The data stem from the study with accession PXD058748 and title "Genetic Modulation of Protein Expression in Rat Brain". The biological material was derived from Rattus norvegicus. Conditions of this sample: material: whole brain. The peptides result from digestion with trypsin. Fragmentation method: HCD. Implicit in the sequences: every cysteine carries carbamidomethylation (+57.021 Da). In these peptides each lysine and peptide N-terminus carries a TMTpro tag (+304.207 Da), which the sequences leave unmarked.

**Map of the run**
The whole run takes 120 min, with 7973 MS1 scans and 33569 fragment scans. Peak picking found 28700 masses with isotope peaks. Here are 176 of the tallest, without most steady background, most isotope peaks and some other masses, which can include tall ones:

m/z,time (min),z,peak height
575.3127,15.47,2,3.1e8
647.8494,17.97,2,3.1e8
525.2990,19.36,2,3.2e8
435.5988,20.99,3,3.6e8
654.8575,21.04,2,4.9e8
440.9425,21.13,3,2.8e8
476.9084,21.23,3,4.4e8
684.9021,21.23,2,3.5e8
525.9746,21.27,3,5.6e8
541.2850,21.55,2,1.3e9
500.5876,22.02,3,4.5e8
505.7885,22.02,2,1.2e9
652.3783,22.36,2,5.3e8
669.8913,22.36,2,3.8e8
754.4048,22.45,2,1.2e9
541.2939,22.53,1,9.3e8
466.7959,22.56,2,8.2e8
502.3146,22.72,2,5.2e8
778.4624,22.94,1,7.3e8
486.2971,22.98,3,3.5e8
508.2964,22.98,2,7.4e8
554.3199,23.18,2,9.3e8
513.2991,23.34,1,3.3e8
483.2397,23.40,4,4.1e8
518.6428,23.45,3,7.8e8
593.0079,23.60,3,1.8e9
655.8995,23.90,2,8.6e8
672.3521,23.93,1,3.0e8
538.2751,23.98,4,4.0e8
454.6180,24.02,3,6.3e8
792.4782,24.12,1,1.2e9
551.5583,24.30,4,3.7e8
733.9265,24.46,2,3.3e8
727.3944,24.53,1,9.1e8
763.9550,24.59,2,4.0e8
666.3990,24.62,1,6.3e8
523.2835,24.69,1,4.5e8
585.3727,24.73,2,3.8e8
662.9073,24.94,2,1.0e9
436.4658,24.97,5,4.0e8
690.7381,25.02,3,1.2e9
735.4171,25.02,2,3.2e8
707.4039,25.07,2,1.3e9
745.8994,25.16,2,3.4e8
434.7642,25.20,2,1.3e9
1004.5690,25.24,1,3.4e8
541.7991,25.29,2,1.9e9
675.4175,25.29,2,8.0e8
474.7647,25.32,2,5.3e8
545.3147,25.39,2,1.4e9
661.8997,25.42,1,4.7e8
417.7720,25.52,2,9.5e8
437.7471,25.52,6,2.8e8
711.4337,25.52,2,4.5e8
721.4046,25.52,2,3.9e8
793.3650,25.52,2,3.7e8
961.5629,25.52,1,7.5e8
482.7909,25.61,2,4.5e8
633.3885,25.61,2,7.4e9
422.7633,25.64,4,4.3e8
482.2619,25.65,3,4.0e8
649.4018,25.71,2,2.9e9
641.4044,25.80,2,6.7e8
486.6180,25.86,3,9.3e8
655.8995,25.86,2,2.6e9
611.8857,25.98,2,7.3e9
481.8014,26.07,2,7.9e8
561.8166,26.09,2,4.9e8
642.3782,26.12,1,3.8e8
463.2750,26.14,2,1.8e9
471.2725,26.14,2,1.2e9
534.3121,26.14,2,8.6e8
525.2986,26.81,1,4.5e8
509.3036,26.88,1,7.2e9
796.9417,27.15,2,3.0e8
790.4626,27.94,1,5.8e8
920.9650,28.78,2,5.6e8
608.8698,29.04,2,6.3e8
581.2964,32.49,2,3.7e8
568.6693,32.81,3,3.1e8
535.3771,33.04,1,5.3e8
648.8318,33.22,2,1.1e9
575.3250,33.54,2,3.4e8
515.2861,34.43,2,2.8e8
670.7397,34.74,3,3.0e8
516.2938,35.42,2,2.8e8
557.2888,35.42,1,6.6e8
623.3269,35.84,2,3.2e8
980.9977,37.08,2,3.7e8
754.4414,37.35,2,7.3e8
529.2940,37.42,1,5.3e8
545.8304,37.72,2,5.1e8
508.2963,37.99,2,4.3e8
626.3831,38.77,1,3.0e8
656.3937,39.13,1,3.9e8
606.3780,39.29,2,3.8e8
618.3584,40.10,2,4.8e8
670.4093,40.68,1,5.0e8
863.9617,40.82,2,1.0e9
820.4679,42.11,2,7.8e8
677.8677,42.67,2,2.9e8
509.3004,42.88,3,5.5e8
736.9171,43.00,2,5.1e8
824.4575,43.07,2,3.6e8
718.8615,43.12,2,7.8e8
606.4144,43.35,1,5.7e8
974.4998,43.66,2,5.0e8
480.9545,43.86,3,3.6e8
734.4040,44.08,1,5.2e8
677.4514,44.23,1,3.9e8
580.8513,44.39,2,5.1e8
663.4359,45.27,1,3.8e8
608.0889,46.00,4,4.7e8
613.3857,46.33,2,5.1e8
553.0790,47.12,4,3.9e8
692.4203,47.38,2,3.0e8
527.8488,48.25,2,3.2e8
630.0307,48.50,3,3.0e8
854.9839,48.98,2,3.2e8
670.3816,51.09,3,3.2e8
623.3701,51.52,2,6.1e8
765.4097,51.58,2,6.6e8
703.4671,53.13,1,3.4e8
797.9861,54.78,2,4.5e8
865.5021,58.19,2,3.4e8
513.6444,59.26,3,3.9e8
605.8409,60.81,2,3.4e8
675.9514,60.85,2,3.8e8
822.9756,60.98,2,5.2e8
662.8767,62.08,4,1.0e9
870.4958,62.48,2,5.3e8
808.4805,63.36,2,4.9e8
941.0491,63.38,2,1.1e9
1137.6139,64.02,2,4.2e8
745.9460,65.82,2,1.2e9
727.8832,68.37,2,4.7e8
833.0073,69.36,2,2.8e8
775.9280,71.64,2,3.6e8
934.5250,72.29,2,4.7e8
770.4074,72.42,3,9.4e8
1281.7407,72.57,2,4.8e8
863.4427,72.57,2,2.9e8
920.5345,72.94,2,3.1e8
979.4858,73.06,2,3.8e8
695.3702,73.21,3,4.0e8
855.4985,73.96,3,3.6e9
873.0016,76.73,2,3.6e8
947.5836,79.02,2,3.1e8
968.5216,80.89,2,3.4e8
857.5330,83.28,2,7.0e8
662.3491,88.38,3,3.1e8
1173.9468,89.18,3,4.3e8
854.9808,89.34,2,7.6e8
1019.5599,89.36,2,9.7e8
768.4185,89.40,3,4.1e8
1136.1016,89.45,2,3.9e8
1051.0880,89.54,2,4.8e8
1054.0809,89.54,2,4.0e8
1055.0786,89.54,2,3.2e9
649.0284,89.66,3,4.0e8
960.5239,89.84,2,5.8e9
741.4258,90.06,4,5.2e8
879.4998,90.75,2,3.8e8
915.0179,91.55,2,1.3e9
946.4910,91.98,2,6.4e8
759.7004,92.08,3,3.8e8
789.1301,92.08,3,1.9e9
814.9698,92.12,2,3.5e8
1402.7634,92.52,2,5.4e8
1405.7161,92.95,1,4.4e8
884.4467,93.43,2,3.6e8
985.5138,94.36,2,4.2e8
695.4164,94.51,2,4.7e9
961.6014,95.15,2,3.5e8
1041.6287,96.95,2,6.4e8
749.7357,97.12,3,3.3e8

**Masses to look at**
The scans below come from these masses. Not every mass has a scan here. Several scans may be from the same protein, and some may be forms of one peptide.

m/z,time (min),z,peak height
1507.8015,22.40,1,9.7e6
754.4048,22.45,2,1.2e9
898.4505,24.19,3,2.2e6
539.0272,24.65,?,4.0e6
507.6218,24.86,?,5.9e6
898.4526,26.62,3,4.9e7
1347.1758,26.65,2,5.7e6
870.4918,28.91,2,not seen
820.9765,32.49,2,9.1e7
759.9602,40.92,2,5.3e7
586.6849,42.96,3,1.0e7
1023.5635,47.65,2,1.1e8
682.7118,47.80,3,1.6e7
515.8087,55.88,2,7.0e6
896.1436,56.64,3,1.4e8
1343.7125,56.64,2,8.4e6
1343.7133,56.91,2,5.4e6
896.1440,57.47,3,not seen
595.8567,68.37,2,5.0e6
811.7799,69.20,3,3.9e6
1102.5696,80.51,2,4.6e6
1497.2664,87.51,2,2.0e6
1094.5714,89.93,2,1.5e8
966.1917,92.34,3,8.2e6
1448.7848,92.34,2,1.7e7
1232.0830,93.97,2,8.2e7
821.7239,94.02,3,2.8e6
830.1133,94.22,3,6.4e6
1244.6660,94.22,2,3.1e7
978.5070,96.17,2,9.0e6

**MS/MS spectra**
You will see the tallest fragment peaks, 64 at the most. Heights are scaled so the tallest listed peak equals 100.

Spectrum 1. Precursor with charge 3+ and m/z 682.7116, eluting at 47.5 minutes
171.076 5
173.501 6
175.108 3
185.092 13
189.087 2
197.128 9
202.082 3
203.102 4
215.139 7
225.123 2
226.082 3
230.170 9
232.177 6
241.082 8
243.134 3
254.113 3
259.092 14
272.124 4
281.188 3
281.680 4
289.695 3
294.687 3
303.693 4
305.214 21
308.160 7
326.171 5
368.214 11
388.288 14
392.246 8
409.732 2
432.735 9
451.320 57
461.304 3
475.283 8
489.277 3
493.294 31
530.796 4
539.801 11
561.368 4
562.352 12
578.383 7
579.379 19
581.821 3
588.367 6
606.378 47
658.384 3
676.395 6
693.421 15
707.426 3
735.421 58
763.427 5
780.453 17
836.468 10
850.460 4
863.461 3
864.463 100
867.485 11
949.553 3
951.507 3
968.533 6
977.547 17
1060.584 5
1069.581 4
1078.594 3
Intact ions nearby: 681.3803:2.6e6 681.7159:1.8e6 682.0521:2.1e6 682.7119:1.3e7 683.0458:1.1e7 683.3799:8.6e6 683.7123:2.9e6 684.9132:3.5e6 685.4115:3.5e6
Proposed sequence: STIEEITTSSNQK
Probability correct: 99%
Peak assignments:
864.46 → b5
735.42 → b4
451.32 → y1
606.38 → b3
493.29 → b2
305.21 → intact tag
579.38 → y2
977.55 → b6
780.45 → y4
693.42 → y3
259.09 → int(EE)
185.09 → int(TT-H2O)
562.35 → y2-NH3
867.49 → y5
836.47 → a5
197.13 → int(TI-H2O)
475.28 → b2-H2O
241.08 → int(EE-H2O)
392.25 → b1
578.38 → a3
215.14 → int(TI)
968.53 → y6
676.40 → y3-NH3
588.37 → b3-H2O
171.08 → int(TS-H2O)
763.43 → y4-NH3
1060.58 → b7-H2O
850.46 → y5-NH3
561.37 → y2-H2O
203.10 → int(TT)
281.68 → y2-NH3++
1069.58 → y7
243.13 → int(IE)
707.43 → a4
1078.59 → b7
951.51 → y6-NH3
202.08 → int(SN)
949.55 → a6
175.11 → int(TT-CO)
189.09 → int(TS)
225.12 → int(IE-H2O)

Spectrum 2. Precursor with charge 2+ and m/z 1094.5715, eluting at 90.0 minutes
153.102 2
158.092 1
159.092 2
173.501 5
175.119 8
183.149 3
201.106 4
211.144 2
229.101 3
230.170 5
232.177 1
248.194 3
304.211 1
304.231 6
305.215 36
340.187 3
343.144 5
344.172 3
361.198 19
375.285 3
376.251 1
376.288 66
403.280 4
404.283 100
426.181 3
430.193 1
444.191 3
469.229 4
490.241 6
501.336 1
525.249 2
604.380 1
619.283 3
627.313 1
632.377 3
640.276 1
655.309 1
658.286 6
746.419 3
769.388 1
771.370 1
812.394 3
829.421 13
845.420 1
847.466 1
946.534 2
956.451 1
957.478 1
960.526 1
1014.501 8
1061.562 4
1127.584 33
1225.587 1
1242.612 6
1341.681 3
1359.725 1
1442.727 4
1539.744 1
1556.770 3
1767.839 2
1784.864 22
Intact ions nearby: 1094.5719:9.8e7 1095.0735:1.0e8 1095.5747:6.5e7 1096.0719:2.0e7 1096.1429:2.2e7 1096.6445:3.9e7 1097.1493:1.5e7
Proposed sequence: VPMNTVDLGQPIEEWR
Probability correct: 99%
Peak assignments:
404.28 → b1
376.29 → a1
305.22 → intact tag
1127.58 → y9
1784.86 → y15
361.20 → y2
829.42 → y6
175.12 → y1
1014.50 → y8
1242.61 → y10
490.24 → y3
658.29 → int(PMNTVD)
343.14 → int(PMN)
1061.56 → b7
1442.73 → y12
469.23 → int(PIEE)
201.11 → int(PM-CO)
444.19 → int(PMNT)
812.39 → y6-NH3
619.28 → y4
183.15 → int(PI-CO)
746.42 → b4
344.17 → y2-NH3
340.19 → int(PIE)
1341.68 → y11
229.10 → int(PM)
632.38 → b3
1556.77 → y13
159.09 → imm(W)
211.14 → int(PI)
1767.84 → y15-NH3
946.53 → b6
847.47 → b5
604.38 → a3
1359.73 → b10
158.09 → y1-NH3
430.19 → int(NTVD)
1225.59 → y10-NH3
501.34 → b2
1539.74 → y13-NH3
957.48 → y7
655.31 → int(PIEEW)

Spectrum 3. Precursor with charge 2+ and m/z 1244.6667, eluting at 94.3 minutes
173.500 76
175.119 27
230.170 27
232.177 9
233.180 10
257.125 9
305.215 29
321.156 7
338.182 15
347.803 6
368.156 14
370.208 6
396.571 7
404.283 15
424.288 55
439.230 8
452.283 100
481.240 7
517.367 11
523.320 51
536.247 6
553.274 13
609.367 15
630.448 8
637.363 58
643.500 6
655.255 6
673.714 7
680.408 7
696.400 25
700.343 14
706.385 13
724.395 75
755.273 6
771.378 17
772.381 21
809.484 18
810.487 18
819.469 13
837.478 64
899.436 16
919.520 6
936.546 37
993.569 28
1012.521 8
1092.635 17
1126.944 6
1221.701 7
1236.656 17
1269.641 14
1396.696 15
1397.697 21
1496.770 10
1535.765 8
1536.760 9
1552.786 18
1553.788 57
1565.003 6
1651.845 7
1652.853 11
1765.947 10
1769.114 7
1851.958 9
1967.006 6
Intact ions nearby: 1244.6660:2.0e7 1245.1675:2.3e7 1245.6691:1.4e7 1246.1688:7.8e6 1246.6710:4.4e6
Proposed sequence: FANSLVGVQQQLQAFNTYR
Probability correct: 99%
Peak assignments:
452.28 → b1
724.40 → b4
837.48 → b5
637.36 → b3
424.29 → a1
523.32 → b2
936.55 → b6
305.22 → intact tag
993.57 → b7
175.12 → y1
696.40 → a4
1397.70 → y11 iso1
810.49 → a5 iso1
809.48 → a5
1552.79 → y13
1092.64 → b8
771.38 → y6
899.44 → y7
609.37 → a3
338.18 → y2
1396.70 → y11
700.34 → y5
706.39 → b4-H2O
819.47 → b5-H2O
553.27 → y4
1652.85 → y14 iso1
257.13 → int(QQ)
1851.96 → y16
1536.76 → y13-NH3 iso1
1535.77 → y13-NH3
439.23 → y3
1012.52 → y8
321.16 → y2-NH3
1651.85 → y14
536.25 → y4-NH3
919.52 → b6-NH3
370.21 → int(QQL)

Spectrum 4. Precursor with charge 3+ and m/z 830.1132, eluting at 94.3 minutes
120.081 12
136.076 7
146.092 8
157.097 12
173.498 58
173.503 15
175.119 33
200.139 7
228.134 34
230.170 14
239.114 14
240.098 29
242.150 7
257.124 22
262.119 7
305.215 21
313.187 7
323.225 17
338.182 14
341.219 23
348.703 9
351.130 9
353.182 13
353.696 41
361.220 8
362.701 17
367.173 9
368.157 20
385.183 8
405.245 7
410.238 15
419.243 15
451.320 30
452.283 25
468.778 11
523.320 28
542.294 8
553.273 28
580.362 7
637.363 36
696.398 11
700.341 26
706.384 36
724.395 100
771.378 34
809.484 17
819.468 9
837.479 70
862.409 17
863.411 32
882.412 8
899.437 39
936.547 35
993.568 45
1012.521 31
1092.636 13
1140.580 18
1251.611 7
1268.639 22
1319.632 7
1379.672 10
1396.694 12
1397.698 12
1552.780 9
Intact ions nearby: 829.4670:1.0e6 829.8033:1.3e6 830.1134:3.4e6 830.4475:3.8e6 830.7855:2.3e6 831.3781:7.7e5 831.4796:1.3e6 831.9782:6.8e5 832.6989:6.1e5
Same neutral mass as scan 3, at another charge and at about the same time. Shared peaks include scan 3's y2, y4, y5, y6, y7, y8, y11 and y13.
Proposed sequence: FANSLVGVQQQLQAFNTYR
Probability correct: 99%
Peak assignments:
724.40 → b4
837.48 → b5
993.57 → b7
899.44 → y7
706.38 → b4-H2O
637.36 → b3
936.55 → b6
228.13 → int(VQ)
771.38 → y6
175.12 → y1
1012.52 → y8
523.32 → b2
553.27 → y4
700.34 → y5
452.28 → b1
1268.64 → y10
257.12 → int(QQ)
305.22 → intact tag
1140.58 → y9
809.48 → a5
338.18 → y2
1092.64 → b8
1397.70 → y11 iso1
1396.69 → y11
157.10 → int(VG)
120.08 → imm(F)
696.40 → a4
1379.67 → y11-NH3
819.47 → b5-H2O
1552.78 → y13
385.18 → int(QQQ)
882.41 → y7-NH3
242.15 → int(QL)
262.12 → int(FN)
136.08 → imm(Y)
1251.61 → y10-NH3
200.14 → int(VQ-CO)
313.19 → int(LQA)

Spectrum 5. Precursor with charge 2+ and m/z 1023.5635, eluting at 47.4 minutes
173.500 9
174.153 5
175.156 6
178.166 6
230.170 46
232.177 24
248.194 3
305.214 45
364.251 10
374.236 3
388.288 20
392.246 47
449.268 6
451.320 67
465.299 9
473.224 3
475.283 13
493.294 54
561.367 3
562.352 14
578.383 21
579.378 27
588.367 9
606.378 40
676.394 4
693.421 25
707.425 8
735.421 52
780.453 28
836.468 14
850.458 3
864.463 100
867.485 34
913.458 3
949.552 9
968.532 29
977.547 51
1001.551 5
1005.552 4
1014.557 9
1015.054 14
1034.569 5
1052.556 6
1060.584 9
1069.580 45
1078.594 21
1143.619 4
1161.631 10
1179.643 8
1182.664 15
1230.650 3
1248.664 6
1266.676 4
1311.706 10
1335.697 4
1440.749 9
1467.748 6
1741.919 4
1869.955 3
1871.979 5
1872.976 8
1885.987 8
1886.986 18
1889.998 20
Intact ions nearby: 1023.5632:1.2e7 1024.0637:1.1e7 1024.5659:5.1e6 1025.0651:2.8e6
The same neutral mass as scan 1, at another charge and at about the same time. Recurring here: scan 1's b7, y1, y2, y3, y4, y5, y6 and y7.
Proposed sequence: STIEEITTSSNQK
Probability correct: 99%
Peak assignments:
864.46 → b5
451.32 → y1
493.29 → b2
735.42 → b4
977.55 → b6
392.25 → b1
1069.58 → y7
305.21 → intact tag
606.38 → b3
867.49 → y5
968.53 → y6
780.45 → y4
579.38 → y2
693.42 → y3
1078.59 → b7
578.38 → a3
1182.66 → y8
562.35 → y2-NH3
1015.05 → p-NH3++
836.47 → a5
475.28 → b2-H2O
1311.71 → y9
364.25 → a1
1161.63 → b8-H2O
1014.56 → p-H2O++
465.30 → a2
1440.75 → y10
1060.58 → b7-H2O
588.37 → b3-H2O
949.55 → a6
707.43 → a4
1179.64 → b8
1467.75 → b11
1052.56 → y7-NH3
1248.66 → b9-H2O
676.39 → y3-NH3
1335.70 → b10-H2O
1266.68 → b9
561.37 → y2-H2O
850.46 → y5-NH3
473.22 → int(TIEE)

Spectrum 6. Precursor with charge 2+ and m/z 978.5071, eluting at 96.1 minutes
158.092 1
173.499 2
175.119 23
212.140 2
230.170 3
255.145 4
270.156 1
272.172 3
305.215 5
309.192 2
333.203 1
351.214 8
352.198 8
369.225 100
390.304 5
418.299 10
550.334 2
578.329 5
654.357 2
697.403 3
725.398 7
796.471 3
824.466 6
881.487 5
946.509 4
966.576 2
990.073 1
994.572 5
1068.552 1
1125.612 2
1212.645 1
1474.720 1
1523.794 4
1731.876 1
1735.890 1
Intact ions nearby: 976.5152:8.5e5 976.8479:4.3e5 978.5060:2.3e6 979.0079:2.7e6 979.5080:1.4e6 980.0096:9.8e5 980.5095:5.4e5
Proposed sequence: LCFVGLMSM[Oxidation]IDPPR
Probability correct: 99%
Peak assignments:
369.23 → y3
175.12 → y1
418.30 → b1
351.21 → y3-H2O
352.20 → y3-NH3
725.40 → b3
824.47 → b4
881.49 → b5
578.33 → b2
994.57 → b6
390.30 → a1
305.22 → intact tag
946.51 → p-CH4SO++
1523.79 → b11-CH4SO
255.15 → y2-NH3
697.40 → a3
272.17 → y2
796.47 → a4
1125.61 → b7
966.58 → a6
550.33 → a2
158.09 → y1-NH3
1068.55 → y10-CH4SO
1474.72 → y13-CH4SO
1212.65 → b8

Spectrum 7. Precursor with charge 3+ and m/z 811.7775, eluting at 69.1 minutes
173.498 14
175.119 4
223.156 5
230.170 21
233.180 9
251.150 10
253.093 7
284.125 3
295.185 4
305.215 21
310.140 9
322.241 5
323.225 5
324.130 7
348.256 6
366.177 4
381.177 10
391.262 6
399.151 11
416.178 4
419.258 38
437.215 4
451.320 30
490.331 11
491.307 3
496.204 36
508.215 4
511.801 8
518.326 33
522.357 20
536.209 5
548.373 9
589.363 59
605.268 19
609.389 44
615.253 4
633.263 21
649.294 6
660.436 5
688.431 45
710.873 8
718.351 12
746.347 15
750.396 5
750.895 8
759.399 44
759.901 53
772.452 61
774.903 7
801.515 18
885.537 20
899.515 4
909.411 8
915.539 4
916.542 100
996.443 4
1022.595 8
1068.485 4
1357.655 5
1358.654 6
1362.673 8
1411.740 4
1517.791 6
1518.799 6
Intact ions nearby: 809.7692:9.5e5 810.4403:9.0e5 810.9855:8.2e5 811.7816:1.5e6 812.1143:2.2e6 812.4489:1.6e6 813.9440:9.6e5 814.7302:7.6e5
Proposed sequence: NVAVLDPPDADHLYSAK
Probability correct: 99%
Peak assignments:
916.54 → b6
772.45 → y4
589.36 → b3
759.90 → y11++ iso1
688.43 → b4
609.39 → y3
759.40 → y11++
419.26 → b1
496.20 → int(PPDAD)
518.33 → b2
451.32 → y1
633.26 → int(PPDADH)
305.22 → intact tag
522.36 → y2
885.54 → y5
801.52 → b5
399.15 → int(PDAD)
490.33 → a2
251.15 → int(HL)
381.18 → int(PPDA)
310.14 → int(DPP)
750.90 → y11-H2O++ iso1
1022.60 → y6
710.87 → y10++
511.80 → y6++
324.13 → int(ADH)
253.09 → int(DH)
774.90 → b12++
649.29 → int(PDADHL)
1518.80 → y11 iso1
391.26 → a1
1517.79 → y11
223.16 → int(HL-CO)
536.21 → int(PDADH)
660.44 → a4
750.40 → y11-H2O++
1411.74 → b11
899.52 → b6-NH3
366.18 → int(DHL)
437.22 → int(ADHL)
284.13 → int(PDA)

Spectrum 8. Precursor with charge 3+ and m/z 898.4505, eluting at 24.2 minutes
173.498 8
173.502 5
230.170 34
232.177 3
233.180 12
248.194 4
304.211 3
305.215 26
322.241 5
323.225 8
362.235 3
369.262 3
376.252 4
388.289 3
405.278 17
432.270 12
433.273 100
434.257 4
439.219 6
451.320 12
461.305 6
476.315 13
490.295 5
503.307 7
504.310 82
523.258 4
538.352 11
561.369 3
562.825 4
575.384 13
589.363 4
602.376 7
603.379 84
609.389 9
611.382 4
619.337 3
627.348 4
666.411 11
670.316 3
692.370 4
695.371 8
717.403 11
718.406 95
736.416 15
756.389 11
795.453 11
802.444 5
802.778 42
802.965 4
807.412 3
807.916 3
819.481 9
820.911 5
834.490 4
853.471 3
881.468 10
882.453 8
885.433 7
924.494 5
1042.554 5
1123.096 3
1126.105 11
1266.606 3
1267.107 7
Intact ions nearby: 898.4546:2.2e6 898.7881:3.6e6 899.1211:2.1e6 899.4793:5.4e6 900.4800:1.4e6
Proposed sequence: KEEEEEEEEEEGASK
Probability correct: 90%
Peak assignments:
305.22 → intact tag
451.32 → y1
795.45 → y5
756.39 → b7++
666.41 → y4
538.35 → y2
609.39 → y3
885.43 → b9++
820.91 → b8++
924.49 → y6
562.83 → b4++
627.35 → b5++
369.26 → b1++

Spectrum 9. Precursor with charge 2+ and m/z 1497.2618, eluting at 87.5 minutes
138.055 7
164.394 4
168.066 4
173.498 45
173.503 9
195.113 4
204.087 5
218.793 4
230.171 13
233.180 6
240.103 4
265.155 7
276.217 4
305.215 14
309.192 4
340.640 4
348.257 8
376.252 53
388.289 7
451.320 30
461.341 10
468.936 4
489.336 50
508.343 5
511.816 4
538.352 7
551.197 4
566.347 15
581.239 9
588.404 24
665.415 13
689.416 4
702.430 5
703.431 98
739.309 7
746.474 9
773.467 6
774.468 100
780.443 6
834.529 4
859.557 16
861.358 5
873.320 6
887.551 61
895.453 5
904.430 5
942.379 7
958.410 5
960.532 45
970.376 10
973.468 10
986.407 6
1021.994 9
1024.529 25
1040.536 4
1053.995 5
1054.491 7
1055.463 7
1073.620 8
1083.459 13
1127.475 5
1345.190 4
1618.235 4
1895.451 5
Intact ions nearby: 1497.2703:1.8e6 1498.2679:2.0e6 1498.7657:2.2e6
Proposed sequence: AIVDALPPPCESACALPM[Oxidation]DVDK
Probability correct: 99%
Peak assignments:
774.47 → b5
703.43 → b4
887.55 → b6
376.25 → b1
489.34 → b2
960.53 → y6-CH4SO
451.32 → y1
1024.53 → y6
588.40 → b3
859.56 → a6
566.35 → y2
305.22 → intact tag
665.42 → y3
461.34 → a2
581.24 → int(PPPCE)
1021.99 → y16-CH4SO++
746.47 → a5
348.26 → a1
1073.62 → y7-CH4SO
1054.49 → y16++ iso1
780.44 → y4
1054.00 → y16++
195.11 → int(PP)

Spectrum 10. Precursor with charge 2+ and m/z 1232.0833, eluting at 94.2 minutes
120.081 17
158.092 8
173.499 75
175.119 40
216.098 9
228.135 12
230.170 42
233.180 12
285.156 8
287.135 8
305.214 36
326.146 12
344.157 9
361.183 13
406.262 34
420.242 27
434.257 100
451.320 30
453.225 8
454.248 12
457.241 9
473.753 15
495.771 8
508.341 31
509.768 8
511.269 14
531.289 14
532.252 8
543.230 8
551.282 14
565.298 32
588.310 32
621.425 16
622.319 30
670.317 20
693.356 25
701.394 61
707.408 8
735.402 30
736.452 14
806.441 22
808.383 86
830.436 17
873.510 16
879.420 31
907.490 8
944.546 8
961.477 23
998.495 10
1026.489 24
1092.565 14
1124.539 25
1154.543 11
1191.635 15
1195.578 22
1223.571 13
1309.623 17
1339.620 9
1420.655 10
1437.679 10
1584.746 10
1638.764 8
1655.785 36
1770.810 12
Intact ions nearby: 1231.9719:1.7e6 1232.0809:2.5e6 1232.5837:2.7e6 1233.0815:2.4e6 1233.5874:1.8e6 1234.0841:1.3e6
Proposed sequence: EMQDAFQNAYMELGGLGER
Probability correct: 99%
Peak assignments:
434.26 → b1
808.38 → b4
701.39 → y7
175.12 → y1
1655.79 → y15
305.21 → intact tag
406.26 → a1
588.31 → y6
565.30 → b2
879.42 → b5
1124.54 → y10
693.36 → b3
1026.49 → b6
961.48 → y9
1195.58 → y11
120.08 → imm(F)
830.44 → y8
1309.62 → y12
531.29 → y5
1223.57 → p-NH3++
361.18 → y3
228.14 → int(LGG)
1770.81 → y16
1154.54 → b7
1420.66 → y13-NH3
998.50 → a6
1437.68 → y13
1584.75 → y14
457.24 → y4-NH3
344.16 → y3-NH3
1339.62 → b9
1638.76 → y15-NH3
287.14 → y2-NH3
158.09 → y1-NH3
285.16 → int(GGLG)

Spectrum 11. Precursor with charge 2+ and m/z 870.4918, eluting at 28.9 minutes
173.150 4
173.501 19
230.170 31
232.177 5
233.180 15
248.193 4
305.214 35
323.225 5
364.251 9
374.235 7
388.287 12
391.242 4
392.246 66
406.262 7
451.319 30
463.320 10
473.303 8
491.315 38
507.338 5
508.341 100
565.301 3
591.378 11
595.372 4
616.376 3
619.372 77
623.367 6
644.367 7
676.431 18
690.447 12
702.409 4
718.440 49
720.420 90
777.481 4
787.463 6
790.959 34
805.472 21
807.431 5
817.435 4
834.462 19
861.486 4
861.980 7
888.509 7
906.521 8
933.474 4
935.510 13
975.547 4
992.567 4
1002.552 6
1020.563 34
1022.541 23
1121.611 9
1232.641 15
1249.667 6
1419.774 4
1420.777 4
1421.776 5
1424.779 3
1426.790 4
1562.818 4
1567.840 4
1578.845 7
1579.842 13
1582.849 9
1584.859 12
Proposed sequence: SVQVSTNPDGK
Probability correct: 99%
Peak assignments:
508.34 → y2
720.42 → y4
619.37 → b3
392.25 → b1
718.44 → b4
491.32 → b2
305.21 → intact tag
1020.56 → b7
451.32 → y1
1022.54 → y7
805.47 → b5
834.46 → y5
1232.64 → b9
935.51 → y6
690.45 → a4
591.38 → a3
463.32 → a2
364.25 → a1
1121.61 → y8
906.52 → b6
473.30 → b2-H2O
861.98 → p-NH3++
888.51 → b6-H2O
1249.67 → y9
787.46 → b5-H2O
623.37 → y3
1002.55 → b7-H2O
702.41 → y4-H2O
817.44 → y5-NH3
861.49 → p-H2O++
777.48 → a5
992.57 → a7

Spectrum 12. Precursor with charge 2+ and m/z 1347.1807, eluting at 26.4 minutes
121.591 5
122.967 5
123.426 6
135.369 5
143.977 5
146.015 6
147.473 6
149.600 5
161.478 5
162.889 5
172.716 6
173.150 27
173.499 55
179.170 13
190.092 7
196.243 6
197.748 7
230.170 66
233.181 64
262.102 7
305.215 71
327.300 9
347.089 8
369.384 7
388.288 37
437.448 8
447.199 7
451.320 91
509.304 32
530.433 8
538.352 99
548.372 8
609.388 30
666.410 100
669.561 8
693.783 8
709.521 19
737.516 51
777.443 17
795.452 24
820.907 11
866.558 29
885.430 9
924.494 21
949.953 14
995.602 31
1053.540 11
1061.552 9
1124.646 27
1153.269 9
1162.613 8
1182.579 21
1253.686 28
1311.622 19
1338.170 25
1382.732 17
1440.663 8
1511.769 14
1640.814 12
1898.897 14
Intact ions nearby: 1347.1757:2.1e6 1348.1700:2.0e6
The same neutral mass as scan 8, at another charge, but 2 min later. Recurring here: scan 8's b8++, b9++, y1, y2, y3, y4, y5 and y6.
Proposed sequence: KEEEEEEEEEEGASK
Probability correct: 99%
Peak assignments:
666.41 → y4
538.35 → y2
451.32 → y1
305.22 → intact tag
737.52 → b1
995.60 → b3
609.39 → y3
866.56 → b2
1253.69 → b5
1124.65 → b4
1338.17 → p-H2O++
795.45 → y5
1182.58 → y8
924.49 → y6
709.52 → a1
1311.62 → y9
1382.73 → b6
777.44 → y5-H2O
1511.77 → b7
1898.90 → b10
949.95 → b10++
1640.81 → b8
1053.54 → y7
820.91 → b8++
885.43 → b9++
1440.66 → y10

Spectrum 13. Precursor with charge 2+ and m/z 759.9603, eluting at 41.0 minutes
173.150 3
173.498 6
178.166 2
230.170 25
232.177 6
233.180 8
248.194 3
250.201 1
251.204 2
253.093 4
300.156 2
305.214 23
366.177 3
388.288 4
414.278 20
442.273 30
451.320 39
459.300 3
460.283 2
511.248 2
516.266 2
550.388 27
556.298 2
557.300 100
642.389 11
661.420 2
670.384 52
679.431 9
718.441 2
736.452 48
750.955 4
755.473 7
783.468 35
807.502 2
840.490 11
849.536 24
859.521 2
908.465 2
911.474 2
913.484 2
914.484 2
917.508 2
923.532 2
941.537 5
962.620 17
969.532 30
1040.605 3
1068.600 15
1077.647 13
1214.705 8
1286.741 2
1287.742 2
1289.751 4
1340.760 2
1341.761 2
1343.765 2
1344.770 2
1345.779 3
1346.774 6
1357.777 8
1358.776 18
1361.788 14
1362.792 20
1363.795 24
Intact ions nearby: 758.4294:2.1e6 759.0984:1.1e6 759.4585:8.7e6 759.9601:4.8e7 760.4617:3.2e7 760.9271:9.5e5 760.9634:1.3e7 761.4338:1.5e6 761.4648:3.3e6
Proposed sequence: HDIIGEVK
Probability correct: 99%
Peak assignments:
557.30 → b2
670.38 → b3
736.45 → y4
451.32 → y1
783.47 → b4
969.53 → b6
442.27 → b1
550.39 → y2
849.54 → y5
305.21 → intact tag
414.28 → a1
962.62 → y6
1068.60 → b7
1077.65 → y7
642.39 → a3
840.49 → b5
679.43 → y3
755.47 → a4
941.54 → a6
750.96 → p-H2O++
1040.61 → a7
718.44 → y4-H2O
300.16 → int(IGE)
661.42 → y3-H2O

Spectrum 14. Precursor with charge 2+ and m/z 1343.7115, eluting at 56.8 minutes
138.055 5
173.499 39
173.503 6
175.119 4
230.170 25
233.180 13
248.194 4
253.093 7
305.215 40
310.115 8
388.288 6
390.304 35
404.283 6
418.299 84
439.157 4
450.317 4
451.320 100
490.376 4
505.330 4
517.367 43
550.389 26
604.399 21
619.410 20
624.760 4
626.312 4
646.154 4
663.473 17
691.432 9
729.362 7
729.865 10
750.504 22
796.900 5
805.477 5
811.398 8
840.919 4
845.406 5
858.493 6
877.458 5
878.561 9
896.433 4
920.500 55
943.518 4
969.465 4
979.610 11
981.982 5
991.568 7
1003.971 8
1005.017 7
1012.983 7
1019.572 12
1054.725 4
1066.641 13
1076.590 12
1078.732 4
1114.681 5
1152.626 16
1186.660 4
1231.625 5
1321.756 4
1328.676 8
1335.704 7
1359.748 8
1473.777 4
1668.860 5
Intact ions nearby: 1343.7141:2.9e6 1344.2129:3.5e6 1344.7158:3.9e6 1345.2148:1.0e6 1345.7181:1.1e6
Proposed sequence: IVSSNDVGHDEYSTQSLVK
Probability correct: 99%
Peak assignments:
451.32 → y1
418.30 → b1
920.50 → b6
517.37 → b2
305.22 → intact tag
390.30 → a1
550.39 → y2
750.50 → y4
604.40 → b3
663.47 → y3
1066.64 → y7
1019.57 → b7
1076.59 → b8
979.61 → y6
729.87 → b11++ iso1
691.43 → b4
878.56 → y5
1328.68 → b10
1003.97 → b16-NH3++
310.12 → int(GHD)
729.36 → b11++
991.57 → a7
253.09 → int(HD)
805.48 → b5
845.41 → b13-H2O++
1473.78 → y10
439.16 → int(GHDE)

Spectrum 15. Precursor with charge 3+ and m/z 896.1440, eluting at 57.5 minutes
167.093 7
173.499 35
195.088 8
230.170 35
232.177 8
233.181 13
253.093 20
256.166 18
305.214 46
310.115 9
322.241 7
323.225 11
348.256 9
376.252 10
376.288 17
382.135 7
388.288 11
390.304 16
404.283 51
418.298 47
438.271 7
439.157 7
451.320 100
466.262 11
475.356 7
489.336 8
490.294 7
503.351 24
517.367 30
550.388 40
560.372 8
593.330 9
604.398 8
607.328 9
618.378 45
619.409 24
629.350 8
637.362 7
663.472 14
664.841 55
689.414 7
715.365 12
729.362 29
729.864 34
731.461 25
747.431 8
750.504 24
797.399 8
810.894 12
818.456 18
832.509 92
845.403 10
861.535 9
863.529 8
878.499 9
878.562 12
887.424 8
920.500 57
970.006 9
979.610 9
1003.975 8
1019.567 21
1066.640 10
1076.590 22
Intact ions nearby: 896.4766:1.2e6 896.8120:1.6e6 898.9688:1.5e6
The same neutral mass as scan 14, in a different charge state. The peaks in common include scan 14's b11++, y1, y2, y3, y4, y5, y6 and y7.
Proposed sequence: IVSSNDVGHDEYSTQSLVK
Probability correct: 99%
Peak assignments:
451.32 → y1
920.50 → b6
664.84 → b10++
418.30 → b1
305.21 → intact tag
550.39 → y2
729.86 → b11++ iso1
517.37 → b2
729.36 → b11++
750.50 → y4
1076.59 → b8
1019.57 → b7
253.09 → int(HD)
390.30 → a1
663.47 → y3
810.89 → b12++
878.56 → y5
845.40 → b13-H2O++
1066.64 → y7
607.33 → b9++
310.12 → int(GHD)
861.54 → y5-NH3
979.61 → y6
604.40 → b3
195.09 → int(GH)
1003.98 → b16-NH3++
167.09 → int(GH-CO)
382.14 → int(HDE)
439.16 → int(GHDE)

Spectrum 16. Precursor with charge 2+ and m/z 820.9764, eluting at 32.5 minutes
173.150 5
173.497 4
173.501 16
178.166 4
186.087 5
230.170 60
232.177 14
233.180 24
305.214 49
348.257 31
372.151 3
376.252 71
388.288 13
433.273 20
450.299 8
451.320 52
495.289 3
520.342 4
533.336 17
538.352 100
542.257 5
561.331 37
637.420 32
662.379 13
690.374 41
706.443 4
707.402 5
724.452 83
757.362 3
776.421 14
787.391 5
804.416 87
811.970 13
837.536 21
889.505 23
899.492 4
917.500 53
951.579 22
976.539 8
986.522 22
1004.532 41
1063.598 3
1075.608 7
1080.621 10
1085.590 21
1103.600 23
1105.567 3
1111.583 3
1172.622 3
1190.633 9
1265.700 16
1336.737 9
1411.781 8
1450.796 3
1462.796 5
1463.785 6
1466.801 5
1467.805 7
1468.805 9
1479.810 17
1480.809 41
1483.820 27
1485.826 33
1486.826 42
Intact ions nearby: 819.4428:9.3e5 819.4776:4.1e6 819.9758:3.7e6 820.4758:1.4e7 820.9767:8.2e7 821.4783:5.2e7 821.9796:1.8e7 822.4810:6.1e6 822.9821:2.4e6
Proposed sequence: AGQENISVSK
Probability correct: 99%
Peak assignments:
538.35 → y2
804.42 → b5
724.45 → y4
376.25 → b1
917.50 → b6
451.32 → y1
305.21 → intact tag
1004.53 → b7
690.37 → b4
561.33 → b3
637.42 → y3
348.26 → a1
889.51 → a6
1103.60 → b8
951.58 → y6
986.52 → b7-H2O
837.54 → y5
1085.59 → b8-H2O
433.27 → b2
533.34 → a3
1265.70 → y9
776.42 → a5
811.97 → p-H2O++
662.38 → a4
1080.62 → y7
1190.63 → b9
976.54 → a7
1075.61 → a8
787.39 → b5-NH3
186.09 → int(GQ)
706.44 → y4-H2O
520.34 → y2-H2O
899.49 → b6-H2O
1063.60 → y7-NH3
1172.62 → b9-H2O
372.15 → int(QEN)

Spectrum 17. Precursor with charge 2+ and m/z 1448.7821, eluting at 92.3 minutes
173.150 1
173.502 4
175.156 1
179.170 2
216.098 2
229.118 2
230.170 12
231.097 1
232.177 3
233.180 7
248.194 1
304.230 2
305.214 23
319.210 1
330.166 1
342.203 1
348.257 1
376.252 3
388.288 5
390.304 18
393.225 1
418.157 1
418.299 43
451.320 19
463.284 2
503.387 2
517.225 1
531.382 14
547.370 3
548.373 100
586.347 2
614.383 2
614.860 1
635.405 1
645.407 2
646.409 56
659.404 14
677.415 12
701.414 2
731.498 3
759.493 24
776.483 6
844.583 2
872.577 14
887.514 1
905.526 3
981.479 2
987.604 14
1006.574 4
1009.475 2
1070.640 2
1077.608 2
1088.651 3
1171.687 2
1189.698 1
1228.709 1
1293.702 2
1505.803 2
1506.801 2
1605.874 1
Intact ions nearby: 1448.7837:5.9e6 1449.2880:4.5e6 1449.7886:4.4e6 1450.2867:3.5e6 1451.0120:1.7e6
Proposed sequence: IIDIIDTTGSGDVNTATEVEPK
Probability correct: 99%
Peak assignments:
548.37 → y2
646.41 → b3
418.30 → b1
759.49 → b4
305.21 → intact tag
451.32 → y1
390.30 → a1
531.38 → b2
659.40 → y3-H2O
872.58 → b5
987.60 → b6
677.42 → y3
776.48 → y4
1006.57 → y6
1088.65 → b7
905.53 → y5
731.50 → a4
216.10 → int(NT)
1070.64 → b7-H2O
1077.61 → y7
503.39 → a2
1506.80 → y11
844.58 → a5
229.12 → int(ID)
1171.69 → b8-H2O
1505.80 → b12
1189.70 → b8
342.20 → int(IDI)
887.51 → y5-H2O
231.10 → int(TE)
330.17 → int(IDT)
1228.71 → b9-H2O

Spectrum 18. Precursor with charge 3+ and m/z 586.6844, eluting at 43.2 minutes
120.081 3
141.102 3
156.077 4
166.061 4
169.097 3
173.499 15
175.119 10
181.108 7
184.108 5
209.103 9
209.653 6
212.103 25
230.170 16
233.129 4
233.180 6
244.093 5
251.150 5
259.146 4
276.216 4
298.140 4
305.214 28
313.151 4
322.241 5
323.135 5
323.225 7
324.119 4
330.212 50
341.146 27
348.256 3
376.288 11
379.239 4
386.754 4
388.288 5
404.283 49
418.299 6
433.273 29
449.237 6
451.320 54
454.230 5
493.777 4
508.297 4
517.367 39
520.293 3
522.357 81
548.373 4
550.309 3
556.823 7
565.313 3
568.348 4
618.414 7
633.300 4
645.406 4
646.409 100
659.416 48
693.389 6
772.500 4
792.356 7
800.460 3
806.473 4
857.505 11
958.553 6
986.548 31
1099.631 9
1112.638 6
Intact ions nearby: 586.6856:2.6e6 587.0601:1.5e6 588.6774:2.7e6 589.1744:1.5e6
Proposed sequence: VIEPNEIHAK
Probability correct: 99%
Peak assignments:
646.41 → b3
522.36 → y2
451.32 → y1
330.21 → y3++
404.28 → b1
659.42 → y3
517.37 → b2
986.55 → b6
305.21 → intact tag
341.15 → int(EPN)
212.10 → int(PN)
376.29 → a1
857.51 → b5
1099.63 → b7
209.10 → int(HA)
556.82 → y7++
181.11 → int(HA-CO)
618.41 → a3
1112.64 → y7
958.55 → a6
184.11 → int(PN-CO)
244.09 → int(NE)
323.14 → int(EPN-H2O)
454.23 → int(IEPN)
251.15 → int(IH)
386.75 → y4++
772.50 → y4
508.30 → y6++

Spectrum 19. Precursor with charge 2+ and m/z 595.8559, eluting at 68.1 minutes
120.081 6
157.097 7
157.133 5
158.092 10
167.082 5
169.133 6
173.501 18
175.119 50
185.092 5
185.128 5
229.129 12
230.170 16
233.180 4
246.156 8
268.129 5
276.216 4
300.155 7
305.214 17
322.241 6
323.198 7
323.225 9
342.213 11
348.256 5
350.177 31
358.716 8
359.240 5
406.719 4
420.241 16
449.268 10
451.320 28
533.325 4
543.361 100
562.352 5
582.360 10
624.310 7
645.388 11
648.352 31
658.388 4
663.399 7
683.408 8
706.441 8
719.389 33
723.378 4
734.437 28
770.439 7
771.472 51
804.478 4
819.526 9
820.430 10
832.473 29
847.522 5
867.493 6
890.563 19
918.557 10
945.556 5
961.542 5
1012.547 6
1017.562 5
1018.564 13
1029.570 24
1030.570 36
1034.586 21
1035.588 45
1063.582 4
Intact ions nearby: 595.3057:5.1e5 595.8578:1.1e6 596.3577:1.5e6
Proposed sequence: DIDALLAR
Probability correct: 99%
Peak assignments:
543.36 → y5
771.47 → y7
175.12 → y1
719.39 → b4
648.35 → b3
832.47 → b5
305.21 → intact tag
420.24 → b1
229.13 → y2-NH3
342.21 → y3-NH3
158.09 → y1-NH3
246.16 → y2
300.16 → int(IDA)
945.56 → b6
185.13 → int(AL)
157.13 → int(AL-CO)
359.24 → y3
804.48 → a5
658.39 → y6
533.33 → b2

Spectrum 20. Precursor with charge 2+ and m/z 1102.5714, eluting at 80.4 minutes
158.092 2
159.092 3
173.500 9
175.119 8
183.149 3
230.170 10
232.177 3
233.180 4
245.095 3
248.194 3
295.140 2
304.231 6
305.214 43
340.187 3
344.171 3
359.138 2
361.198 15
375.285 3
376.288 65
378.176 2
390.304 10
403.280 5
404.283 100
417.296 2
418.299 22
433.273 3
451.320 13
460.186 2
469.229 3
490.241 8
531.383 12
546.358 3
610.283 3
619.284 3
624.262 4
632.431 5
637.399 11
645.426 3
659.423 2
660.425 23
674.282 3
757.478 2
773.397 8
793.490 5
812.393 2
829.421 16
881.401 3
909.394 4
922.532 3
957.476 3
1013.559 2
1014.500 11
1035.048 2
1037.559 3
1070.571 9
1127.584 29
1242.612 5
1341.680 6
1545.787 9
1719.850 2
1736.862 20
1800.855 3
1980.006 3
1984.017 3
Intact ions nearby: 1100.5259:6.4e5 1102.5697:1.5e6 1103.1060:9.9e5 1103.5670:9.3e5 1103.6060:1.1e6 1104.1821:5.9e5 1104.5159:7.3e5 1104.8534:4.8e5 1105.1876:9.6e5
Compared with scan 2, this peptide measures about 16.00 Da heavier. Shared peaks include scan 2's y3, y4, y6, y7, y8, y9, y10 and y11. Shifted by that mass: that scan's y15 to 1800.86.
Proposed sequence: VPM[Oxidation]NTVDLGQPIEEWR
Probability correct: 99%
Peak assignments:
404.28 → b1
376.29 → a1
305.21 → intact tag
1127.58 → y9
1736.86 → y15-CH4SO
829.42 → y6
361.20 → y2
1014.50 → y8
1070.57 → p-CH4SO++
175.12 → y1
490.24 → y3
1341.68 → y11
1242.61 → y10
245.10 → int(PM[Oxidation])
344.17 → y2-NH3
159.09 → imm(W)
340.19 → int(PIE)
1800.86 → y15
957.48 → y7
619.28 → y4
674.28 → int(PM[Oxidation]NTVD)
469.23 → int(PIEE)
1013.56 → b7-CH4SO
158.09 → y1-NH3
359.14 → int(PM[Oxidation]N)
812.39 → y6-NH3
460.19 → int(PM[Oxidation]NT)

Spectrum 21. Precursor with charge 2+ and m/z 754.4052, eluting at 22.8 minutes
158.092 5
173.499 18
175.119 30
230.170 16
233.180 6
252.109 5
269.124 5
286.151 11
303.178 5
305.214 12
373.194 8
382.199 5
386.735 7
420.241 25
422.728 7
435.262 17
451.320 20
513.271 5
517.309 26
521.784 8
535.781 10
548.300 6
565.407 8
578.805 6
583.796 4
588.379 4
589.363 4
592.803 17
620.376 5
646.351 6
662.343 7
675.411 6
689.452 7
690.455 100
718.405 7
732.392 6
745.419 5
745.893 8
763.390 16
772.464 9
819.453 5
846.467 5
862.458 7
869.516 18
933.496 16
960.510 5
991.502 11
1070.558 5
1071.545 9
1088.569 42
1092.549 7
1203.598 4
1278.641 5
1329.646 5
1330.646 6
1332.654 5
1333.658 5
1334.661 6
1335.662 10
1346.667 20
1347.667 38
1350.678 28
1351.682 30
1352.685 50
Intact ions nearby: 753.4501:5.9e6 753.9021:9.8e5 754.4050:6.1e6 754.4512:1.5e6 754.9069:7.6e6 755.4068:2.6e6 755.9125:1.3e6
Proposed sequence: DQNTVETLQR
Probability correct: 99%
Peak assignments:
1088.57 → y9
175.12 → y1
517.31 → y4
420.24 → b1
763.39 → b4
305.21 → intact tag
991.50 → b6
286.15 → y2-NH3
535.78 → y9-H2O++
1071.55 → y9-NH3
745.89 → p-NH3++
662.34 → b3
862.46 → b5
1092.55 → b7
646.35 → y5
548.30 → b2
303.18 → y2
960.51 → y8
846.47 → y7
1070.56 → y9-H2O
745.42 → y6
158.09 → y1-NH3

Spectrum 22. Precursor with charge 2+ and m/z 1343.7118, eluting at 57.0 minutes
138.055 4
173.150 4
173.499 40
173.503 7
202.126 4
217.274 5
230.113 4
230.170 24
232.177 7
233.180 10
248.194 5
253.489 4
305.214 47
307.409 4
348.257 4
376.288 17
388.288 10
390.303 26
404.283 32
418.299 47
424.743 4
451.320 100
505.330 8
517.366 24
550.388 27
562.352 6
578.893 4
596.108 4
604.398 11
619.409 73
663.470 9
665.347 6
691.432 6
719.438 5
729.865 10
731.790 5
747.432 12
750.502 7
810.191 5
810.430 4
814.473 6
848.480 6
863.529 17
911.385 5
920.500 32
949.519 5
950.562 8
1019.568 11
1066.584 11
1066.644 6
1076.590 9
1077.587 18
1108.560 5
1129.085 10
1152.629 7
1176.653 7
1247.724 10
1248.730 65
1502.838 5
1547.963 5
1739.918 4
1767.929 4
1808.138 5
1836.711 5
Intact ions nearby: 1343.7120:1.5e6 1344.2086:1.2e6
Same precursor as scan 14 and at about the same time. The peaks in common include scan 14's b6, b7, b8, y1, y2, y3, y4 and y7.
Proposed sequence: IVSSNDVGHDEYSTQSLVK
Probability correct: 99%
Peak assignments:
451.32 → y1
418.30 → b1
305.21 → intact tag
920.50 → b6
550.39 → y2
390.30 → a1
517.37 → b2
604.40 → b3
1019.57 → b7
1076.59 → b8
663.47 → y3
750.50 → y4
691.43 → b4
1066.64 → y7

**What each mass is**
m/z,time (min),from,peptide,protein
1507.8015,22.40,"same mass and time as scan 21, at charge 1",DQNTVETLQR,Sptbn1
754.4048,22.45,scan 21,DQNTVETLQR,Sptbn1
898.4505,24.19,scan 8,KEEEEEEEEEEGASK,Ina
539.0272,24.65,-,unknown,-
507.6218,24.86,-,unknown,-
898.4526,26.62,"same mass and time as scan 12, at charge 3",KEEEEEEEEEEGASK,Ina
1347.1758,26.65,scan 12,KEEEEEEEEEEGASK,Ina
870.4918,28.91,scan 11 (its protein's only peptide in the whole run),SVQVSTNPDGK,Ikbkap (rests on one peptide)
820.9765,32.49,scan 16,AGQENISVSK,Atp1a2
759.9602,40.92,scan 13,HDIIGEVK,Syt2
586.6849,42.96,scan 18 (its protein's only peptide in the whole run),VIEPNEIHAK,Selenbp1 (rests on one peptide)
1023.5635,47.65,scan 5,STIEEITTSSNQK,a variant or close relative of Ina
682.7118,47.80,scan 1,STIEEITTSSNQK,a variant or close relative of Ina
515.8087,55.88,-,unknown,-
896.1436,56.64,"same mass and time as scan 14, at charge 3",IVSSNDVGHDEYSTQSLVK,Sptbn1
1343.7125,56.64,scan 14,IVSSNDVGHDEYSTQSLVK,Sptbn1
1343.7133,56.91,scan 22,IVSSNDVGHDEYSTQSLVK,Sptbn1
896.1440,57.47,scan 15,IVSSNDVGHDEYSTQSLVK,Sptbn1
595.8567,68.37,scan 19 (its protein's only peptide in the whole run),DIDALLAR,Gna12 (rests on one peptide)
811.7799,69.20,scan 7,NVAVLDPPDADHLYSAK,Ccar1
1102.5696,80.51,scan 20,VPM[Oxidation]NTVDLGQPIEEWR,Syt2
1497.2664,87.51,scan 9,AIVDALPPPCESACALPM[Oxidation]DVDK,Ppa1
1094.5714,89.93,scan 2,VPMNTVDLGQPIEEWR,Syt2
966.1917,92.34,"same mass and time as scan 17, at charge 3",IIDIIDTTGSGDVNTATEVEPK,Tpp2
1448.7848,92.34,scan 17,IIDIIDTTGSGDVNTATEVEPK,Tpp2
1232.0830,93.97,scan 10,EMQDAFQNAYMELGGLGER,Atp1a2
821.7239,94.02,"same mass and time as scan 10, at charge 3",EMQDAFQNAYMELGGLGER,Atp1a2
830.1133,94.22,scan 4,FANSLVGVQQQLQAFNTYR,Sptbn1
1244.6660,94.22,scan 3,FANSLVGVQQQLQAFNTYR,Sptbn1
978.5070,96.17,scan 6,LCFVGLMSM[Oxidation]IDPPR,Atp1a2 (or a close relative)

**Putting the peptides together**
- Scans 1, 5, 8 and 12: 2 peptides of Alpha-internexin (Ina, P23565) or of its close relatives.
- Scans 2, 13 and 20: 2 peptides of Synaptotagmin-2 (Syt2, P29101). These scans cover residues 238-261 of its 422 residues.
- Scans 3, 4, 14, 15, 21 and 22: 3 peptides of Spectrin beta chain (Sptbn1, A6JQC5). These scans cover residues 330-348, 766-784 and 1835-1844 of its 2363 residues.
- Scans 6, 10 and 16: 3 peptides of Sodium/potassium-transporting ATPase subunit alpha-2 (Atp1a2, P06686). These scans cover residues 433-442, 530-548 and 580-593 of its 1020 residues. 1 of the peptides could also come from a close relative.